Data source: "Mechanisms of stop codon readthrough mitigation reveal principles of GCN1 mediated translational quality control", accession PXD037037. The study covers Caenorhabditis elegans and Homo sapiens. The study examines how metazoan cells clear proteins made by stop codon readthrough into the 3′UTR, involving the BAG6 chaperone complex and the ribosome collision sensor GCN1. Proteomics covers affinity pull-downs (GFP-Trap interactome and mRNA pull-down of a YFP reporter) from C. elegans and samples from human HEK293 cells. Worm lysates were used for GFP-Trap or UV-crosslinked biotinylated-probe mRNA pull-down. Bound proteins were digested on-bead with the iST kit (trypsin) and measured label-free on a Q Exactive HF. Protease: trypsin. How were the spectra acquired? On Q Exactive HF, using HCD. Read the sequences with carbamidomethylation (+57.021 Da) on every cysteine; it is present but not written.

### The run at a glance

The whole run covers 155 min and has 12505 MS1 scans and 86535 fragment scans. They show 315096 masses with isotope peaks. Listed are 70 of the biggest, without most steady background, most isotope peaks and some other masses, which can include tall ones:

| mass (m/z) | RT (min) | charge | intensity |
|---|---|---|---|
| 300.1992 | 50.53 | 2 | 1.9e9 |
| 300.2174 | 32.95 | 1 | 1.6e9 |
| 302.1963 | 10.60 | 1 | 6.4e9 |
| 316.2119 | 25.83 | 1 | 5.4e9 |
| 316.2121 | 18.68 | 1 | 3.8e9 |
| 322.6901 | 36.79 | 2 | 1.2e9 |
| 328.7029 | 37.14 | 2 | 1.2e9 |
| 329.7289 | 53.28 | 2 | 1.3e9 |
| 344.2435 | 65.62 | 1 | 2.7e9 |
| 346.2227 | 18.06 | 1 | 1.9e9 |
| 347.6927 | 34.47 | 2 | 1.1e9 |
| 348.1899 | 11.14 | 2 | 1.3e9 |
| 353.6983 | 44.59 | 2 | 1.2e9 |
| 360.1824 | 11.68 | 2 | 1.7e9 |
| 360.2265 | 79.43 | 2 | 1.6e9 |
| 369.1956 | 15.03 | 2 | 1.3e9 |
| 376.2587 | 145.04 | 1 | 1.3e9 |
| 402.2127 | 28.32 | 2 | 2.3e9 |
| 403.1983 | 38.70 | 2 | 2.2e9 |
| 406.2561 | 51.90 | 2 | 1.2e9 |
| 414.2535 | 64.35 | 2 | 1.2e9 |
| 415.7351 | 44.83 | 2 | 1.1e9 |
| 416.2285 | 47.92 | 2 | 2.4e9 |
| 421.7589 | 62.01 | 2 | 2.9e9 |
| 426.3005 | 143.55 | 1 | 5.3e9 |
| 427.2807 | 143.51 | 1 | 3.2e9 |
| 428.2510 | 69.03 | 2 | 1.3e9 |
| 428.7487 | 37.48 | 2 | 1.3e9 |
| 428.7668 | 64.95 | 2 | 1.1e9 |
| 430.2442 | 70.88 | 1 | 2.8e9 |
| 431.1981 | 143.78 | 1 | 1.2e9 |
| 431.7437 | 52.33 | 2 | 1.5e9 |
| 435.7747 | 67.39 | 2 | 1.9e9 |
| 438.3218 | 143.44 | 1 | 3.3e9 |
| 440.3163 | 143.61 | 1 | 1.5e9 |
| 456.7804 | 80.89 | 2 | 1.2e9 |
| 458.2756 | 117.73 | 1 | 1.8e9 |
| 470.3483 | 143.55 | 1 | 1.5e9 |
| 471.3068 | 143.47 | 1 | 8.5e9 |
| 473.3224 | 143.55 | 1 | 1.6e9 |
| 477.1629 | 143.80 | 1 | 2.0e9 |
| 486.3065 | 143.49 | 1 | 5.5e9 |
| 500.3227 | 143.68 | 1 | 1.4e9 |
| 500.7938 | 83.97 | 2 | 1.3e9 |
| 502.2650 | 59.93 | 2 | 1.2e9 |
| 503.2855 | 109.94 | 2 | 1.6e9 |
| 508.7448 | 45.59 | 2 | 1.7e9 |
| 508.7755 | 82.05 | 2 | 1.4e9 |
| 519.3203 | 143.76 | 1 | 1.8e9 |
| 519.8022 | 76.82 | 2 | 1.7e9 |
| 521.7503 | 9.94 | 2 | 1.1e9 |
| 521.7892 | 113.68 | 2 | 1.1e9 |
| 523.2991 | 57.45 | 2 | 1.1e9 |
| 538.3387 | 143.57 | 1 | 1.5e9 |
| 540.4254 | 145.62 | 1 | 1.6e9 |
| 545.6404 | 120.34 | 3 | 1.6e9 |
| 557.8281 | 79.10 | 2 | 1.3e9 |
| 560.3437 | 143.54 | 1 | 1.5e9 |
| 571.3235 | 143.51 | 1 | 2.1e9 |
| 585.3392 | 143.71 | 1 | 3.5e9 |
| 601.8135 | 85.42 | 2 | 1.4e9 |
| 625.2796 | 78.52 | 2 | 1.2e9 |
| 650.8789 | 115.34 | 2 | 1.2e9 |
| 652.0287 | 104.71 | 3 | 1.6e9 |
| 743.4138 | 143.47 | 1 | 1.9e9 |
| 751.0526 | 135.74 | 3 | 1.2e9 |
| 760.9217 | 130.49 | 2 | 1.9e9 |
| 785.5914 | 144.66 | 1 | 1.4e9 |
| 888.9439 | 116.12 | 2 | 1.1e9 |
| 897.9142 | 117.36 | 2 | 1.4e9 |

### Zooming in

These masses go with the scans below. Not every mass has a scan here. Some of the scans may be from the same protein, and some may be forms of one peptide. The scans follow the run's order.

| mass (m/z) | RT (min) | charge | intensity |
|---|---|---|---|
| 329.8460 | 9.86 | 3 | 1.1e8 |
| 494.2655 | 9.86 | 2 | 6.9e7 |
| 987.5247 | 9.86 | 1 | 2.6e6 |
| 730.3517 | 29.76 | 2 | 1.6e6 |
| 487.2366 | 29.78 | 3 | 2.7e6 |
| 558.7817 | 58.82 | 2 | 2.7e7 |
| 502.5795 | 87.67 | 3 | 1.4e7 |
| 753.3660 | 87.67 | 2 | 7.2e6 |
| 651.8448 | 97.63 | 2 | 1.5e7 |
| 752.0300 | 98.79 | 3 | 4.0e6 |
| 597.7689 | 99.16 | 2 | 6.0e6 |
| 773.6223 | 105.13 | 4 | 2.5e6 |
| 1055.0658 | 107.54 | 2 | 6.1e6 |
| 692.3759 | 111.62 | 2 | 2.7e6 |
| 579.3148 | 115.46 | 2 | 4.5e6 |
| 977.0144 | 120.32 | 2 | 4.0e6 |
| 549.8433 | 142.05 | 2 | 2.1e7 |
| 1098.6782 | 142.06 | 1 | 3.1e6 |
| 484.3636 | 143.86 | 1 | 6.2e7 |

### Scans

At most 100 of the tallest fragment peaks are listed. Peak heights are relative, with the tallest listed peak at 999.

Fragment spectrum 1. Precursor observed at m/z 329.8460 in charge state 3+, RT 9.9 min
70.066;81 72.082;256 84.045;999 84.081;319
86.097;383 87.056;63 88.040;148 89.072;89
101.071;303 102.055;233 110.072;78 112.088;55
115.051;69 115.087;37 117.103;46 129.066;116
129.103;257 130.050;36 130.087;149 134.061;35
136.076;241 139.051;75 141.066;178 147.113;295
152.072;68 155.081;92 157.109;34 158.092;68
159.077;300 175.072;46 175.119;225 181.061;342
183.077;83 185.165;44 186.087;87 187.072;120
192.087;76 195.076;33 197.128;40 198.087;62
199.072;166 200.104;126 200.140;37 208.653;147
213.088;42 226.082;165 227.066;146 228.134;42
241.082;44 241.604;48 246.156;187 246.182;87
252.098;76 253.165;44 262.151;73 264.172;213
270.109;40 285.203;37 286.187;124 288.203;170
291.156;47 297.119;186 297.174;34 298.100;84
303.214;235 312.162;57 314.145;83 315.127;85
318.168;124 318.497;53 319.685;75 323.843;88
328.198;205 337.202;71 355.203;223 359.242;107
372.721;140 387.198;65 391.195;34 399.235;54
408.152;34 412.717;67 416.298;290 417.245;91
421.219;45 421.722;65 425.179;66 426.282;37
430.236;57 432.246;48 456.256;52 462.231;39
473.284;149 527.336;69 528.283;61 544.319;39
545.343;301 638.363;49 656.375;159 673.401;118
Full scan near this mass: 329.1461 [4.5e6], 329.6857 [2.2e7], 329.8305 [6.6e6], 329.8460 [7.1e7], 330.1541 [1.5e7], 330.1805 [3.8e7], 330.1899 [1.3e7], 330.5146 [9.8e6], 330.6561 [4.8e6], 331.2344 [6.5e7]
Putative IDs: {"QDAQEIRK": 0.99}
Assigned peaks: 147.113 [y1], 303.214 [y2], 416.298 [y3], 208.653 [y3²⁺], 545.343 [y4], 673.401 [y5], 337.202 [y5²⁺], 372.721 [y6²⁺], 430.236 [y7²⁺], 315.127 [b3], 129.103 [y1-H2O], 130.087 [y1-NH3], 285.203 [y2-H2O], 286.187 [y2-NH3], 200.140 [y3-NH3²⁺], 527.336 [y4-H2O], 264.172 [y4-H2O²⁺], 656.375 [y5-NH3], 328.198 [y5-H2O²⁺], 421.722 [y7-NH3²⁺], 226.082 [b2-H2O], 227.066 [b2-NH3], 297.119 [b3-H2O], 298.100 [b3-NH3], 425.179 [b4-H2O], 101.071 [a1], 323.843 [prec-H2O³⁺], 399.235 [int(EIR)], 84.045 [immonium E-H2O], 84.081 [immonium K-NH3], 86.097 [immonium L/I], 88.040 [immonium D], 102.055 [immonium E], 112.088 [immonium R-NH3]

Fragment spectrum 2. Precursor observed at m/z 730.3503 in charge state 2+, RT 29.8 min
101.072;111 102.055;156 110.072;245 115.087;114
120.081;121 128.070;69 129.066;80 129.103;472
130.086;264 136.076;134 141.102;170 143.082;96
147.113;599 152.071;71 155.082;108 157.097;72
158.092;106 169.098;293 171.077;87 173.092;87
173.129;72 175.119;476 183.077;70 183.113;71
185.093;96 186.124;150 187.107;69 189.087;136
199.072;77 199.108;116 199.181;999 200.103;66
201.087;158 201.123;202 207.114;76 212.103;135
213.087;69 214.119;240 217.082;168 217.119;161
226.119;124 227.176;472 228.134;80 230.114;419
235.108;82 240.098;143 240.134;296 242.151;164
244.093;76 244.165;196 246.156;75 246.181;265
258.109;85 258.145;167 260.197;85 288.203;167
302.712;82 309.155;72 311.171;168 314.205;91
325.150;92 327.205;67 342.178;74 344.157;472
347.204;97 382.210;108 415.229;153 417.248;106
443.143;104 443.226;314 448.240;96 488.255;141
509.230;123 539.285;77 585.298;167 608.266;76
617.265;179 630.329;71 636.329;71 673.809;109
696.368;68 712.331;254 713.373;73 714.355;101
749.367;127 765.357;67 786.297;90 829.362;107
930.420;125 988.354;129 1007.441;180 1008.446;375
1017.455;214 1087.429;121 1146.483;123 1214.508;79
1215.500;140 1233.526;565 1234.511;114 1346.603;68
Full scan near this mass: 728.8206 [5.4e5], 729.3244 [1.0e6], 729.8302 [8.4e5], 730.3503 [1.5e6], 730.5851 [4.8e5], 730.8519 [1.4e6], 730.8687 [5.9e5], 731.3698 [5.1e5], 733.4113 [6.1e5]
Putative IDs: {"ILSESTDEHSDVK": 0.99}
Assigned peaks: 147.113 [y1], 246.181 [y2], 448.240 [y4], 585.298 [y5], 714.355 [y6], 829.362 [y7], 930.420 [y8], 1017.455 [y9], 509.230 [y9²⁺], 1146.483 [y10], 1233.526 [y11], 617.265 [y11²⁺], 1346.603 [y12], 673.809 [y12²⁺], 227.176 [b2], 314.205 [b3], 1214.508 [b11], 129.103 [y1-H2O], 130.086 [y1-NH3], 1215.500 [y11-H2O], 608.266 [y11-H2O²⁺], 199.181 [a2], 102.055 [immonium E], 110.072 [immonium H]

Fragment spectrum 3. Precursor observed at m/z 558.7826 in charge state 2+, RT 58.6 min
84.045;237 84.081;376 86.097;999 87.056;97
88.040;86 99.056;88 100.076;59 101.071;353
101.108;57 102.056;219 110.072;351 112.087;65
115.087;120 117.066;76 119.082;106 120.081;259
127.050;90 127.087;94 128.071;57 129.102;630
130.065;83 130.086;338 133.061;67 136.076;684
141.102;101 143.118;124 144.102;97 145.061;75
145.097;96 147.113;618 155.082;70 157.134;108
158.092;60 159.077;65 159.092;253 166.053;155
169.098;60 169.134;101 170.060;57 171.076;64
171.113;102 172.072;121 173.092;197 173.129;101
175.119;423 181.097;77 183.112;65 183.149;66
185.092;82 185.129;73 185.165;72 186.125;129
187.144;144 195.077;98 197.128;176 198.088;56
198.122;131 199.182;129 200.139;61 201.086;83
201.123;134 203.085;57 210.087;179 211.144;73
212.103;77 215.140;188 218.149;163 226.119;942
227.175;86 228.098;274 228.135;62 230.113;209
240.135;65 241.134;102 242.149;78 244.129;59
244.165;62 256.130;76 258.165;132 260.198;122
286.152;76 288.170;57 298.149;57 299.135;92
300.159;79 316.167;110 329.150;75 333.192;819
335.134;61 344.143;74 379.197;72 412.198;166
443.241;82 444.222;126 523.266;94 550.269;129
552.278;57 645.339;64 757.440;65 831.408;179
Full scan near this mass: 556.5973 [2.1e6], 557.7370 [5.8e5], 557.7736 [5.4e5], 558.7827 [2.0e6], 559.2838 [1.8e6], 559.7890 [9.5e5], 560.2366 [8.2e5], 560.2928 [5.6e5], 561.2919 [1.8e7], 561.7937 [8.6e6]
Putative IDs: no confident match

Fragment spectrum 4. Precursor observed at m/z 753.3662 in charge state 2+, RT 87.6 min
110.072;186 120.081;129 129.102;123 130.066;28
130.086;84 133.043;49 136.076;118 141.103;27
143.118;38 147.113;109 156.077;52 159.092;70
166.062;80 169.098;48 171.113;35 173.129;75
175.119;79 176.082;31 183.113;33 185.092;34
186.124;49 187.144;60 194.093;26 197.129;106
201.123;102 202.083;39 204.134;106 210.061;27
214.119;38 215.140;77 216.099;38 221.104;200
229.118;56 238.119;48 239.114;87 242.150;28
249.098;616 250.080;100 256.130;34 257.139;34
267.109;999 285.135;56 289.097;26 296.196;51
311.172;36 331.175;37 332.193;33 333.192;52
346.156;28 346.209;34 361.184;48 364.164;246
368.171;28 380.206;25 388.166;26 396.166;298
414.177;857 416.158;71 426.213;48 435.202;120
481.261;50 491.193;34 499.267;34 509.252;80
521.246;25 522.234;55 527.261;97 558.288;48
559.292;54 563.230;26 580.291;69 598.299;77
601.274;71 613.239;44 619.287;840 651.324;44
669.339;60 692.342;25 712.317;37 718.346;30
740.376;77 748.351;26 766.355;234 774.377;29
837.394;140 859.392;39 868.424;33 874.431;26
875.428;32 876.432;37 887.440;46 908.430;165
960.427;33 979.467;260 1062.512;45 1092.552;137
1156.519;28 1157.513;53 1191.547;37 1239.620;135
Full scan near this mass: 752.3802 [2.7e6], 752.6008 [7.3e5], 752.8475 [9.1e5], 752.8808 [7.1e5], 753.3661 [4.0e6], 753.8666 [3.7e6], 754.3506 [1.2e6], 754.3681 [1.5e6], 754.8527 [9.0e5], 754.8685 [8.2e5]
Putative IDs: {"EHFIAAAFPSACGK": 0.99}
Assigned peaks: 147.113 [y1], 204.134 [y2], 364.164 [y3], 435.202 [y4], 522.234 [y5], 619.287 [y6], 766.355 [y7], 837.394 [y8], 908.430 [y9], 979.467 [y10], 1092.552 [y11], 1239.620 [y12], 267.109 [b2], 414.177 [b3], 527.261 [b4], 598.299 [b5], 669.339 [b6], 740.376 [b7], 887.440 [b8], 129.102 [y1-H2O], 130.086 [y1-NH3], 186.124 [y2-H2O], 346.156 [y3-H2O], 601.274 [y6-H2O], 748.351 [y7-H2O], 249.098 [b2-H2O], 396.166 [b3-H2O], 509.252 [b4-H2O], 580.291 [b5-H2O], 651.324 [b6-H2O], 239.114 [a2], 499.267 [a4], 185.092 [int(PS)], 214.119 [int(AAA)], 238.119 [int(PSA-H2O)], 256.130 [int(PSA)], 257.139 [int(HF-CO)], 285.135 [int(HF)], 289.097 [int(ACG)], 361.184 [int(AAAF)], 416.158 [int(PSAC)], 110.072 [immonium H], 120.081 [immonium F], 133.043 [immonium C(cam)]

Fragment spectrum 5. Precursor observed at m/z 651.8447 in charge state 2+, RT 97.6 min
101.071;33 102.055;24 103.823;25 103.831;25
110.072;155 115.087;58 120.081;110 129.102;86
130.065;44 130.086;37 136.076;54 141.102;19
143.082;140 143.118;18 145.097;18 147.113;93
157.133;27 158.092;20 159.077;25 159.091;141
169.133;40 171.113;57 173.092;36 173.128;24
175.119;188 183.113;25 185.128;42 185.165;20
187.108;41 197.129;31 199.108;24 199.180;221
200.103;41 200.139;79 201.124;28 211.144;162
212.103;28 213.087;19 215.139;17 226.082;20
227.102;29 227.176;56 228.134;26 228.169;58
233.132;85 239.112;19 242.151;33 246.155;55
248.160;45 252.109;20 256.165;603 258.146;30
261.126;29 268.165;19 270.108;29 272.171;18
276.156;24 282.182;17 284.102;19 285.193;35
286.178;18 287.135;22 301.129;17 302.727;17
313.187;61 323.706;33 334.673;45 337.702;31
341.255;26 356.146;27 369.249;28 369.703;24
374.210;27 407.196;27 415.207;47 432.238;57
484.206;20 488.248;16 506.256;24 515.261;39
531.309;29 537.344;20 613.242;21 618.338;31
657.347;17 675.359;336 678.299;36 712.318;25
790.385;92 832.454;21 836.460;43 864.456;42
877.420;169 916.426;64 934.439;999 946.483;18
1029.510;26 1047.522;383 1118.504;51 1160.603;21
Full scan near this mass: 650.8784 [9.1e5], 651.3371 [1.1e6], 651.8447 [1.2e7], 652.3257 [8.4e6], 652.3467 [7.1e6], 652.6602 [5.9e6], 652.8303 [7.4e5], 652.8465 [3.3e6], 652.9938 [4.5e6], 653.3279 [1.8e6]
Putative IDs: {"AAIIGSDGSVWAR": 0.99}
Assigned peaks: 175.119 [y1], 246.155 [y2], 432.238 [y3], 531.309 [y4], 618.338 [y5], 675.359 [y6], 790.385 [y7], 877.420 [y8], 934.439 [y9], 1047.522 [y10], 1160.603 [y11], 143.082 [b2], 256.165 [b3], 369.249 [b4], 158.092 [y1-NH3], 415.207 [y3-NH3], 657.347 [y6-H2O], 916.426 [y9-H2O], 1029.510 [y10-H2O], 515.261 [y10-H2O²⁺], 115.087 [a2], 228.169 [a3], 341.255 [a4], 143.118 [int(IG-CO)], 157.133 [int(AI-CO)], 171.113 [int(IG)], 185.128 [int(AI)], 187.108 [int(SV)], 199.180 [int(II-CO)], 227.176 [int(II)], 258.146 [int(IGS)], 159.091 [immonium W]

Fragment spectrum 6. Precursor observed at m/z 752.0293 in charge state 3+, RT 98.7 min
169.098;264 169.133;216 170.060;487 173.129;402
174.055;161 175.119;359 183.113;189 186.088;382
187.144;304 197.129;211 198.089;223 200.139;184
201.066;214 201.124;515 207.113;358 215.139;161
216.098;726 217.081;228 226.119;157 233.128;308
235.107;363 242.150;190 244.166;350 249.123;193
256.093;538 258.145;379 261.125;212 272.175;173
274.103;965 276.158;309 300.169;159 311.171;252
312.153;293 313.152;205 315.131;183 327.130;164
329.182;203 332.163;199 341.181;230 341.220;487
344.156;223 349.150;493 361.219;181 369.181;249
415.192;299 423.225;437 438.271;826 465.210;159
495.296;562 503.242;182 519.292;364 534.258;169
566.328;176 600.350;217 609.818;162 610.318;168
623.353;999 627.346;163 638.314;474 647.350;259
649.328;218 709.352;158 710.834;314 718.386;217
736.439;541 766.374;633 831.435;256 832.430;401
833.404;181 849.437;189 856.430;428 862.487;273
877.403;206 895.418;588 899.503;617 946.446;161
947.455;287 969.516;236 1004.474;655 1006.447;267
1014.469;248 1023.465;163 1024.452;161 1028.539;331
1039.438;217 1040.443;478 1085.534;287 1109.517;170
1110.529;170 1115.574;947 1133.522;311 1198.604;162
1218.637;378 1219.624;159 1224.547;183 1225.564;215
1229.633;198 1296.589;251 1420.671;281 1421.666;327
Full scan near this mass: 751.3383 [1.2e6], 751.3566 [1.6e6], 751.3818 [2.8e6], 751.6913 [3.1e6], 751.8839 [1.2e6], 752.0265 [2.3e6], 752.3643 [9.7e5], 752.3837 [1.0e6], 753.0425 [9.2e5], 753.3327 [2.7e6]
Putative IDs: {"TNQAIVIAM(+15.99)YEGDNAQSASVR": 0.99}
Assigned peaks: 175.119 [y1], 361.219 [y3], 519.292 [y5], 647.350 [y6], 718.386 [y7], 832.430 [y8], 947.455 [y9], 1004.474 [y10], 1133.522 [y11], 1296.589 [y12], 216.098 [b2], 344.156 [b3], 415.192 [b4], 627.346 [b6], 198.089 [b2-H2O], 327.130 [b3-NH3], 610.318 [b6-NH3]
Probably co-isolated: GDTLSEYIGAGPPPK [z=2] - 244.166 [y2], 274.103 [b3], 341.220 [y3], 438.271 [y4], 495.296 [y5], 566.328 [y6], 623.353 [y7], 736.439 [y8], 899.503 [y9], 1028.539 [y10], 1115.574 [y11]

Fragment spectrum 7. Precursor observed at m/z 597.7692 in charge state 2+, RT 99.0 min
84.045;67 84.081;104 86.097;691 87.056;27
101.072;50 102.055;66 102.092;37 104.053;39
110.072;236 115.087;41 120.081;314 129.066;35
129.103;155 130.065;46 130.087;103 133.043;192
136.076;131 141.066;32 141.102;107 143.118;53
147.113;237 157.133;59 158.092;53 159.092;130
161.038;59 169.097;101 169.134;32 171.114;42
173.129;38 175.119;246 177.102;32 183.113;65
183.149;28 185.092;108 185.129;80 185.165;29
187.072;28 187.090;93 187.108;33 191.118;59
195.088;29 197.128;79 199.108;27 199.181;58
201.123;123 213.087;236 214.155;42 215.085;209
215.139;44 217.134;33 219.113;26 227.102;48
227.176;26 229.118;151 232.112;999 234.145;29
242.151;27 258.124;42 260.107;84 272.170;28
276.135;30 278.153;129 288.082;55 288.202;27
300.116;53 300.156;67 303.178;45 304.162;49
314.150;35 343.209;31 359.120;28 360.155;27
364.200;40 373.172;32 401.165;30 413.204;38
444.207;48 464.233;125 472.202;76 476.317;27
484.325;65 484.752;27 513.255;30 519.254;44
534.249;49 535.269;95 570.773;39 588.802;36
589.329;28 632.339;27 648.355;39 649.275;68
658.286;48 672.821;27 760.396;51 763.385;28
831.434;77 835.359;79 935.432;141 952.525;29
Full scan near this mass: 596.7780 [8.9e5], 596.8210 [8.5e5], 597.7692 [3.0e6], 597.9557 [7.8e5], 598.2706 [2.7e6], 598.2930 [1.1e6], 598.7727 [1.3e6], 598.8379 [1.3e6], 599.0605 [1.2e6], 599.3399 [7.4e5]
Putative IDs: {"CVGDDIAWMK": 0.99}
Assigned peaks: 147.113 [y1], 278.153 [y2], 464.233 [y3], 535.269 [y4], 648.355 [y5], 763.385 [y6], 935.432 [y8], 260.107 [b2], 129.103 [y1-H2O], 130.087 [y1-NH3], 133.043 [a1], 232.112 [a2], 288.082 [int(GDD)], 300.156 [int(DIA)], 401.165 [int(GDDI)], 84.081 [immonium K-NH3], 86.097 [immonium L/I], 104.053 [immonium M], 159.092 [immonium W]

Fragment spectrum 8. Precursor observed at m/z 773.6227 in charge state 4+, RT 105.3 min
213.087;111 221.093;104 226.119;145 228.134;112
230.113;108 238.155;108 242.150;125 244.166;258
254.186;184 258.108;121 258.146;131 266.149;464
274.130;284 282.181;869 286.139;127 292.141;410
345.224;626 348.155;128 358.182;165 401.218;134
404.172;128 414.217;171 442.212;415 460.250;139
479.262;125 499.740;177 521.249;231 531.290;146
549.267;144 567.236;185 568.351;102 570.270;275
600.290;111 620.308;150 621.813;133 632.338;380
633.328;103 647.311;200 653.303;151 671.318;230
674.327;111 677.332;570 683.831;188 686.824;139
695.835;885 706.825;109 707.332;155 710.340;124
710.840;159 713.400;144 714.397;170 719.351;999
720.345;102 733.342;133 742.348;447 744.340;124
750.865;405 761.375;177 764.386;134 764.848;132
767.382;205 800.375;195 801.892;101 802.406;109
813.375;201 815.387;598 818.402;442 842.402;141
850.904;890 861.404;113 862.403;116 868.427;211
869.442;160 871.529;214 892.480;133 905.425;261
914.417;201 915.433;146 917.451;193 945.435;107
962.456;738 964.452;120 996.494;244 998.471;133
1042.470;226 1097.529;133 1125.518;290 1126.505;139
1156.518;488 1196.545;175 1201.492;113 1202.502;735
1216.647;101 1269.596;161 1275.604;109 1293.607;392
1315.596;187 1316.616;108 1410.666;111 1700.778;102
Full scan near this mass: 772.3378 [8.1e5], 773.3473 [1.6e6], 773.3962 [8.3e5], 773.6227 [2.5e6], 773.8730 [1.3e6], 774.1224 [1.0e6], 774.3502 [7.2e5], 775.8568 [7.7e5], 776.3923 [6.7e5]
Putative IDs: {"GPHPTEELHVAGQFEAPPAYGSGETADGLR as its M+1 isotope": 0.99}
Assigned peaks: 345.224 [y3], 460.250 [y4], 531.290 [y5], 266.149 [y5²⁺], 632.338 [y6], 761.375 [y7], 818.402 [y8], 905.425 [y9], 962.456 [y10], 1125.518 [y11], 1196.545 [y12], 1293.607 [y13], 647.311 [y13²⁺], 695.835 [y14²⁺], 292.141 [b3], 861.404 [b8], 998.471 [b9], 499.740 [b9²⁺], 1097.529 [b10], 549.267 [b10²⁺], 677.332 [b13²⁺], 750.865 [b14²⁺], 815.387 [b15²⁺], 850.904 [b16²⁺], 710.340 [b20³⁺], 945.435 [y10-NH3], 1275.604 [y13-H2O], 686.824 [y14-H2O²⁺], 274.130 [b3-H2O], 742.348 [b14-NH3²⁺], 842.402 [b16-NH3²⁺], 221.093 [int(YG)], 228.134 [int(VAG)], 286.139 [int(DGL)], 348.155 [int(FEA)], 479.262 [int(ELHV)], 707.332 [int(PTEELH)], 862.403 [b8 isotope]

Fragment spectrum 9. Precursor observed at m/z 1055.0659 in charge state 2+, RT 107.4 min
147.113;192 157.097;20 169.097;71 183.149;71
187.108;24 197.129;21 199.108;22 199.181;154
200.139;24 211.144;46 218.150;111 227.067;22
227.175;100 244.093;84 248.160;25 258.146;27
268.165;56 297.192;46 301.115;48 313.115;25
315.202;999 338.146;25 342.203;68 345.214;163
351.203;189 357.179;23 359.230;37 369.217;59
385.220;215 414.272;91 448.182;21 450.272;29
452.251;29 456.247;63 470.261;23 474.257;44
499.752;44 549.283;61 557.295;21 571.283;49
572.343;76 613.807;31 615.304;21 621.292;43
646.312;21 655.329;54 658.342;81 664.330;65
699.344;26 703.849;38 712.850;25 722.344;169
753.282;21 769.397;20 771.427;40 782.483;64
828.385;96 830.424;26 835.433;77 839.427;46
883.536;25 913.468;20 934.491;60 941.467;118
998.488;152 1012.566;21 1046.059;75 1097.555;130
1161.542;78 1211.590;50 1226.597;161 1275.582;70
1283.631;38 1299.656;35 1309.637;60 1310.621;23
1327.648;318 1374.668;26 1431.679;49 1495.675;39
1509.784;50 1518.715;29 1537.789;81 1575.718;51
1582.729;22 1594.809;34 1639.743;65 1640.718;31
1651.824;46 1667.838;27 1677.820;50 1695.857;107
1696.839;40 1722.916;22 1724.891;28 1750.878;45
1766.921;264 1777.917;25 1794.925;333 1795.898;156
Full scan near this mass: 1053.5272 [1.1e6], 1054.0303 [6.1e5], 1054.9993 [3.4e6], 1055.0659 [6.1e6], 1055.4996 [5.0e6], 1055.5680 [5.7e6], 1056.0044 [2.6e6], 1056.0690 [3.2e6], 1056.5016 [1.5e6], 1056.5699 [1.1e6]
Putative IDs: {"RLDGEQEIGVETPIGTVPAK": 0.99}
Assigned peaks: 147.113 [y1], 218.150 [y2], 315.202 [y3], 414.272 [y4], 572.343 [y6], 782.483 [y8], 1012.566 [y10], 1724.891 [y17], 385.220 [b3], 571.283 [b5], 699.344 [b6], 828.385 [b7], 941.467 [b8], 998.488 [b9], 1097.555 [b10], 549.283 [b10²⁺], 1226.597 [b11], 613.807 [b11²⁺], 1327.648 [b12], 664.330 [b12²⁺], 712.850 [b13²⁺], 1537.789 [b14], 769.397 [b14²⁺], 1594.809 [b15], 1695.857 [b16], 1794.925 [b17], 200.139 [y2-H2O], 297.192 [y3-H2O], 1309.637 [b12-H2O], 1310.621 [b12-NH3], 655.329 [b12-H2O²⁺], 703.849 [b13-H2O²⁺], 839.427 [b16-H2O²⁺], 1299.656 [a12], 1509.784 [a14], 1766.921 [a17], 1046.059 [prec-H2O²⁺], 157.097 [int(GV)], 169.097 [int(PA)], 183.149 [int(PI-CO)], 197.129 [int(VP)], 199.108 [int(TP)], 211.144 [int(PI)], 258.146 [int(GTV)], 268.165 [int(PIG)]
Probably co-isolated: LLDQGSGYNYYITM(+15.99)EPTK [z=2] - 227.175 [b2], 248.160 [y2], 342.203 [b3], 345.214 [y3], 470.261 [b4], 474.257 [y4], 621.292 [y5], 722.344 [y6], 1161.542 [y9], 1495.675 [y12]

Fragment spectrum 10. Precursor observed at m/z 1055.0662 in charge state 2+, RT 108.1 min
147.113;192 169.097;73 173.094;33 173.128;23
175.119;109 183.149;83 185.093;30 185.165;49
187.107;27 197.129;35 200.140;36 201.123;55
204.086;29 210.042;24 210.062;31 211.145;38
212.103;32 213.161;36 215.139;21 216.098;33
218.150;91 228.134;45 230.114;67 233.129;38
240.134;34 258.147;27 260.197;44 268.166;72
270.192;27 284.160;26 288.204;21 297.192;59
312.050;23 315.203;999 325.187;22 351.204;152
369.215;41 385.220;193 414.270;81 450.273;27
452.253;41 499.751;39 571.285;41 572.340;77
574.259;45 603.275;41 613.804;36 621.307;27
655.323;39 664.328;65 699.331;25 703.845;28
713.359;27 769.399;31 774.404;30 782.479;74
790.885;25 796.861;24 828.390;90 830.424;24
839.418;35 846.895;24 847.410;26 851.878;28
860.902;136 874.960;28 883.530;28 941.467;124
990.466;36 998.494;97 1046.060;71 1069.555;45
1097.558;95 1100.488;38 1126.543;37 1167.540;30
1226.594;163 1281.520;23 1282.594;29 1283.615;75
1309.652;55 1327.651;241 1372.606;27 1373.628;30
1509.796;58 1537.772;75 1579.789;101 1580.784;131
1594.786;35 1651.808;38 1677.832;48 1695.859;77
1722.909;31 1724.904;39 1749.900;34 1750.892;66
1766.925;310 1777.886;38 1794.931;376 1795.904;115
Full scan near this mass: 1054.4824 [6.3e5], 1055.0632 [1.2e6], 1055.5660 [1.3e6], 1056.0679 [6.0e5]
The same precursor as scan 9. Recurring here: scan 9's b17, y1, y2, y3, y4, y6, y8 and y17.
Putative IDs: {"RLDGEQEIGVETPIGTVPAK": 0.99}
Assigned peaks: 147.113 [y1], 218.150 [y2], 315.203 [y3], 414.270 [y4], 572.340 [y6], 782.479 [y8], 883.530 [y9], 1724.904 [y17], 270.192 [b2], 385.220 [b3], 571.285 [b5], 828.390 [b7], 941.467 [b8], 998.494 [b9], 1097.558 [b10], 1226.594 [b11], 613.804 [b11²⁺], 1327.651 [b12], 664.328 [b12²⁺], 1537.772 [b14], 769.399 [b14²⁺], 1695.859 [b16], 1794.931 [b17], 200.140 [y2-H2O], 201.123 [y2-NH3], 297.192 [y3-H2O], 1309.652 [b12-H2O], 655.323 [b12-H2O²⁺], 703.845 [b13-H2O²⁺], 1677.832 [b16-H2O], 839.418 [b16-H2O²⁺], 1777.886 [b17-NH3], 1509.796 [a14], 1766.925 [a17], 1046.060 [prec-H2O²⁺], 169.097 [int(PA)], 183.149 [int(PI-CO)], 197.129 [int(VP)], 211.145 [int(PI)], 240.134 [int(GTV-H2O)], 258.147 [int(GTV)], 268.166 [int(PIG)], 369.215 [int(TPIG)]

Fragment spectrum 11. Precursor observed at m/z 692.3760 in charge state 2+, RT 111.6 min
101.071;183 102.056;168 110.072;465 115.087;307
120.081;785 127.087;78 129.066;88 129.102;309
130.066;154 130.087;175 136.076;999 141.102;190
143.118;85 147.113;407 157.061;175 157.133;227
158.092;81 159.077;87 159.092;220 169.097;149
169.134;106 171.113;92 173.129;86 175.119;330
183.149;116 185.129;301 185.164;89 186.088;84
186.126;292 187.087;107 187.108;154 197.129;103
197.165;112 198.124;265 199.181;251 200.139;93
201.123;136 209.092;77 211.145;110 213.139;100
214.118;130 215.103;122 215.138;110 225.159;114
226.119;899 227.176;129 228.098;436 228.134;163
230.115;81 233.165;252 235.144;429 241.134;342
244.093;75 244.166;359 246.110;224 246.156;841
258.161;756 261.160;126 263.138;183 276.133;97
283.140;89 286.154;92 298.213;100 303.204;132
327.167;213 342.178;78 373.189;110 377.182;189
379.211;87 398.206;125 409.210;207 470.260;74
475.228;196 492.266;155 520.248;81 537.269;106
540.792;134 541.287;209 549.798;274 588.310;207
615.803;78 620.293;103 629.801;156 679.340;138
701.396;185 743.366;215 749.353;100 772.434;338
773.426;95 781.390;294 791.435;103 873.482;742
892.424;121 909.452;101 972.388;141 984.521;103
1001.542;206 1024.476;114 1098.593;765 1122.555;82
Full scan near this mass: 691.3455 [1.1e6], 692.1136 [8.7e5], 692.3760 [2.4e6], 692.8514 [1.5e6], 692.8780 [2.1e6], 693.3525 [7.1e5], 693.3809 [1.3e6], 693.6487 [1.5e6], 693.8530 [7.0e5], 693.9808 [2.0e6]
Putative IDs: {"WVPQTALLNDAR": 0.99}
Assigned peaks: 175.119 [y1], 246.156 [y2], 475.228 [y4], 588.310 [y5], 701.396 [y6], 772.434 [y7], 873.482 [y8], 1001.542 [y9], 1098.593 [y10], 549.798 [y10²⁺], 286.154 [b2], 158.092 [y1-NH3], 984.521 [y9-NH3], 492.266 [y9-H2O²⁺], 540.792 [y10-H2O²⁺], 541.287 [y10-NH3²⁺], 258.161 [a2], 298.213 [int(ALL)], 327.167 [int(PQT)], 398.206 [int(PQTA)], 101.071 [immonium Q], 159.092 [immonium W]
Probably co-isolated: SSALFQEMADGVK [z=2] - 147.113 [y1], 246.110 [b3], 303.204 [y3], 749.353 [y7], 1024.476 [y9]

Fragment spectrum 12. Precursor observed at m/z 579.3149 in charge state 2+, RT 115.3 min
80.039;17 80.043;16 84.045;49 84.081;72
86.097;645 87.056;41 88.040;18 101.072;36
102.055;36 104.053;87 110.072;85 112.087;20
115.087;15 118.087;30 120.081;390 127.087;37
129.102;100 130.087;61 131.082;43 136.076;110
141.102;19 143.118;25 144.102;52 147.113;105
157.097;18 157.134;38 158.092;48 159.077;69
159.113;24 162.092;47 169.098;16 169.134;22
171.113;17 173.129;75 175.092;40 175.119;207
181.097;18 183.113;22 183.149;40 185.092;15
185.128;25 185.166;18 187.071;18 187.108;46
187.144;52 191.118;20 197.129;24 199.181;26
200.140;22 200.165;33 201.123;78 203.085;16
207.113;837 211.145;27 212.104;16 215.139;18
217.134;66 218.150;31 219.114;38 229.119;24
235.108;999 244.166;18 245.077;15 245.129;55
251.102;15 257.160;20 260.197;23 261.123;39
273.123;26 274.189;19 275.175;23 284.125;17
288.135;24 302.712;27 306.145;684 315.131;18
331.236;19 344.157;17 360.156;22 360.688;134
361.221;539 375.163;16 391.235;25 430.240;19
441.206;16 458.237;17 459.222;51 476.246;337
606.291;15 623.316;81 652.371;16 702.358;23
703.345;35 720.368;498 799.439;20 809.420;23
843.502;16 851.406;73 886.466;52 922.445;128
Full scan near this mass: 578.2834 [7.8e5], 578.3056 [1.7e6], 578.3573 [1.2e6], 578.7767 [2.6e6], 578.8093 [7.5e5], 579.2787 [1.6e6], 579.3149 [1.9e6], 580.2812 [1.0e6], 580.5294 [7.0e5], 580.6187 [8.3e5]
Putative IDs: {"SAISFASYIAK": 0.99}
Assigned peaks: 147.113 [y1], 218.150 [y2], 331.236 [y3], 652.371 [y6], 799.439 [y7], 886.466 [y8], 159.077 [b2], 129.102 [y1-H2O], 130.087 [y1-NH3], 200.140 [y2-H2O], 201.123 [y2-NH3], 131.082 [a2], 244.166 [a3], 84.081 [immonium K-NH3], 86.097 [immonium L/I], 120.081 [immonium F], 136.076 [immonium Y]

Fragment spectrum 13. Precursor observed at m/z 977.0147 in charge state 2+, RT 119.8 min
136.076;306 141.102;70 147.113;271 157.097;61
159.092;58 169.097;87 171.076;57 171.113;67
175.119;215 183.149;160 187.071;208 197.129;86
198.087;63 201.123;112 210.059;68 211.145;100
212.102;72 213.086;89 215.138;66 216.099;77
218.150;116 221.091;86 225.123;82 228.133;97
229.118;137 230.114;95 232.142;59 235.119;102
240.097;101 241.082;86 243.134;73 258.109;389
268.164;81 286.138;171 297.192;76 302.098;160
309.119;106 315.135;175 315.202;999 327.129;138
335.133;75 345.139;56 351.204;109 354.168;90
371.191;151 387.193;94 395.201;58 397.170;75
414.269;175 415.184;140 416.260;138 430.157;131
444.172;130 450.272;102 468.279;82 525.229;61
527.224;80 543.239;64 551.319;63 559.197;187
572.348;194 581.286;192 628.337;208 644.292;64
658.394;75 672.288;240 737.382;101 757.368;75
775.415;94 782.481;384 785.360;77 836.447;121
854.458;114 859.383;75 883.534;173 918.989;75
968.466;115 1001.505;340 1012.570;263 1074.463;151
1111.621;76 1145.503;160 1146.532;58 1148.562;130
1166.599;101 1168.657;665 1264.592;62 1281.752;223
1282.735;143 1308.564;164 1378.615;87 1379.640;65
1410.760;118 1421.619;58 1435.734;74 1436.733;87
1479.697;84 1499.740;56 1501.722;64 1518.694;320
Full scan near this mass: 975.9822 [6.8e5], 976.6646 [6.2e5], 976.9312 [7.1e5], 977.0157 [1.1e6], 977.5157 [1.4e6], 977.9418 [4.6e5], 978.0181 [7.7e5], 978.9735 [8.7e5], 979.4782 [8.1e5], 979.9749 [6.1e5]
Relative to scan 9, this peptide measures about 156.10 Da lighter. Recurring here: scan 9's y1, y2, y3, y4, y6, y8 and y10. Moved by the same mass: scan 9's b3 to 229.118 (b2 here), b5 to 415.184 (b4 here), b6 to 543.239 (b5 here), b7 to 672.288 (b6 here), b8 to 785.360 (b7 here).
Putative IDs: {"LDGEQEIGVETPIGTVPAK": 0.99}
Assigned peaks: 147.113 [y1], 218.150 [y2], 315.202 [y3], 414.269 [y4], 572.348 [y6], 782.481 [y8], 883.534 [y9], 1012.570 [y10], 1111.621 [y11], 1168.657 [y12], 1281.752 [y13], 1410.760 [y14], 229.118 [b2], 286.138 [b3], 415.184 [b4], 543.239 [b5], 672.288 [b6], 785.360 [b7], 297.192 [y3-H2O], 854.458 [y17-NH3²⁺], 397.170 [b4-H2O], 525.229 [b5-H2O], 201.123 [a2], 644.292 [a6], 757.368 [a7], 268.164 [int(PIG)], 302.098 [int(DGE)], 371.191 [int(QEI)], 430.157 [int(DGEQ)], 444.172 [int(GEQE)], 468.279 [int(PIGTV)]
Probably co-isolated: ESQETNDFPEFPDQIR [z=2] - 175.119 [y1], 345.139 [b3], 416.260 [y3], 775.415 [y6], 1001.505 [y8]

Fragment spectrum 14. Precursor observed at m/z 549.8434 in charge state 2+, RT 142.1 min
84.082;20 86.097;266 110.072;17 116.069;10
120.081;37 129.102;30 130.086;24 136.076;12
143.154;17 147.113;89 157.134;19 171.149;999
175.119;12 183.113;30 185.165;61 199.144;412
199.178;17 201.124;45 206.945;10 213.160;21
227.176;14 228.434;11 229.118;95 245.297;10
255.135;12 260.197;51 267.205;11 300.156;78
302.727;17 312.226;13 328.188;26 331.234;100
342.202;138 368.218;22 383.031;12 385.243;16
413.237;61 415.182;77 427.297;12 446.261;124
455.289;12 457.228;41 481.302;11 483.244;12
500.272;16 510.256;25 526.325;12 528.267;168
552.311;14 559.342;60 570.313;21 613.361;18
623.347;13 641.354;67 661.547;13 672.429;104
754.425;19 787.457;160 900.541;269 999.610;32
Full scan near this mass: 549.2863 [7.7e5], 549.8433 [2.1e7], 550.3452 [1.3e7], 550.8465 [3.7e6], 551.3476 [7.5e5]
Putative IDs: {"VVLDLIDAIK": 0.99}
Assigned peaks: 147.113 [y1], 260.197 [y2], 331.234 [y3], 446.261 [y4], 559.342 [y5], 672.429 [y6], 787.457 [y7], 900.541 [y8], 999.610 [y9], 199.144 [b2], 312.226 [b3], 129.102 [y1-H2O], 130.086 [y1-NH3], 171.149 [a2], 185.165 [int(VL-CO)], 201.124 [int(LD-CO)], 213.160 [int(VL)], 227.176 [int(LI)], 229.118 [int(LD)], 300.156 [int(IDA)], 328.188 [int(VLD)], 342.202 [int(LDL)], 413.237 [int(LIDA)], 455.289 [int(LDLI)], 457.228 [int(DLID)], 84.082 [immonium K-NH3], 86.097 [immonium L/I]

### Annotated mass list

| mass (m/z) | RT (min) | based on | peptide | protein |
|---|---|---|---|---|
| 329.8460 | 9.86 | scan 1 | QDAQEIRK | pck-2 |
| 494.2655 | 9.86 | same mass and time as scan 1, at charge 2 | QDAQEIRK | pck-2 |
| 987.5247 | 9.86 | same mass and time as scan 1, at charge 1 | QDAQEIRK | pck-2 |
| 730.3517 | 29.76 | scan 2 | ILSESTDEHSDVK | C44H4.4 |
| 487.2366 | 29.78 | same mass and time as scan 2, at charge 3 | ILSESTDEHSDVK | C44H4.4 |
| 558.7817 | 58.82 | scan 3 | not assigned | - |
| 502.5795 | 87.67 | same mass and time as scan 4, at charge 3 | EHFIAAAFPSACGK | pck-2 |
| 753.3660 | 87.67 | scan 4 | EHFIAAAFPSACGK | pck-2 |
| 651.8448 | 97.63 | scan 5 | AAIIGSDGSVWAR | pfn-2 |
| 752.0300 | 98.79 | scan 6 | TNQAIVIAM(+15.99)YEGDNAQSASVR | pfn-2 |
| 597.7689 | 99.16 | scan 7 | CVGDDIAWMK | pck-2 |
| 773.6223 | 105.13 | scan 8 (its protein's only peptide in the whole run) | GPHPTEELHVAGQFEAPPAYGSGETADGLR as its M+1 isotope | wbp-2 (rests on one peptide) |
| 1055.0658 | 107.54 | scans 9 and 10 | RLDGEQEIGVETPIGTVPAK | pck-2 |
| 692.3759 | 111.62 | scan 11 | WVPQTALLNDAR | ugt-25 |
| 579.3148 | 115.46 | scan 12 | SAISFASYIAK | C44H4.4 |
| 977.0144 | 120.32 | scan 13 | LDGEQEIGVETPIGTVPAK | pck-2 |
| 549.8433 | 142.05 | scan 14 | VVLDLIDAIK | plst-1 |
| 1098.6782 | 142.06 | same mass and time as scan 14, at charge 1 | VVLDLIDAIK | plst-1 |
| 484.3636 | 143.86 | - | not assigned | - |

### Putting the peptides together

- Scans 1, 4, 7, 9, 10 and 13: 5 peptides of Phosphoenolpyruvate carboxykinase [GTP] (pck-2, O02286). These scans cover residues 308-321, 338-347, 574-593 and 619-626 of its 654 residues.
- Scans 2 and 12: 2 peptides of Chorein N-terminal domain-containing protein (C44H4.4, G5EE16). These scans cover residues 255-265 and 582-594 of its 996 residues.
- Scans 5 and 6: 2 peptides of Profilin-2 (pfn-2, Q20025). These scans cover residues 21-33 and 96-116 of its 131 residues.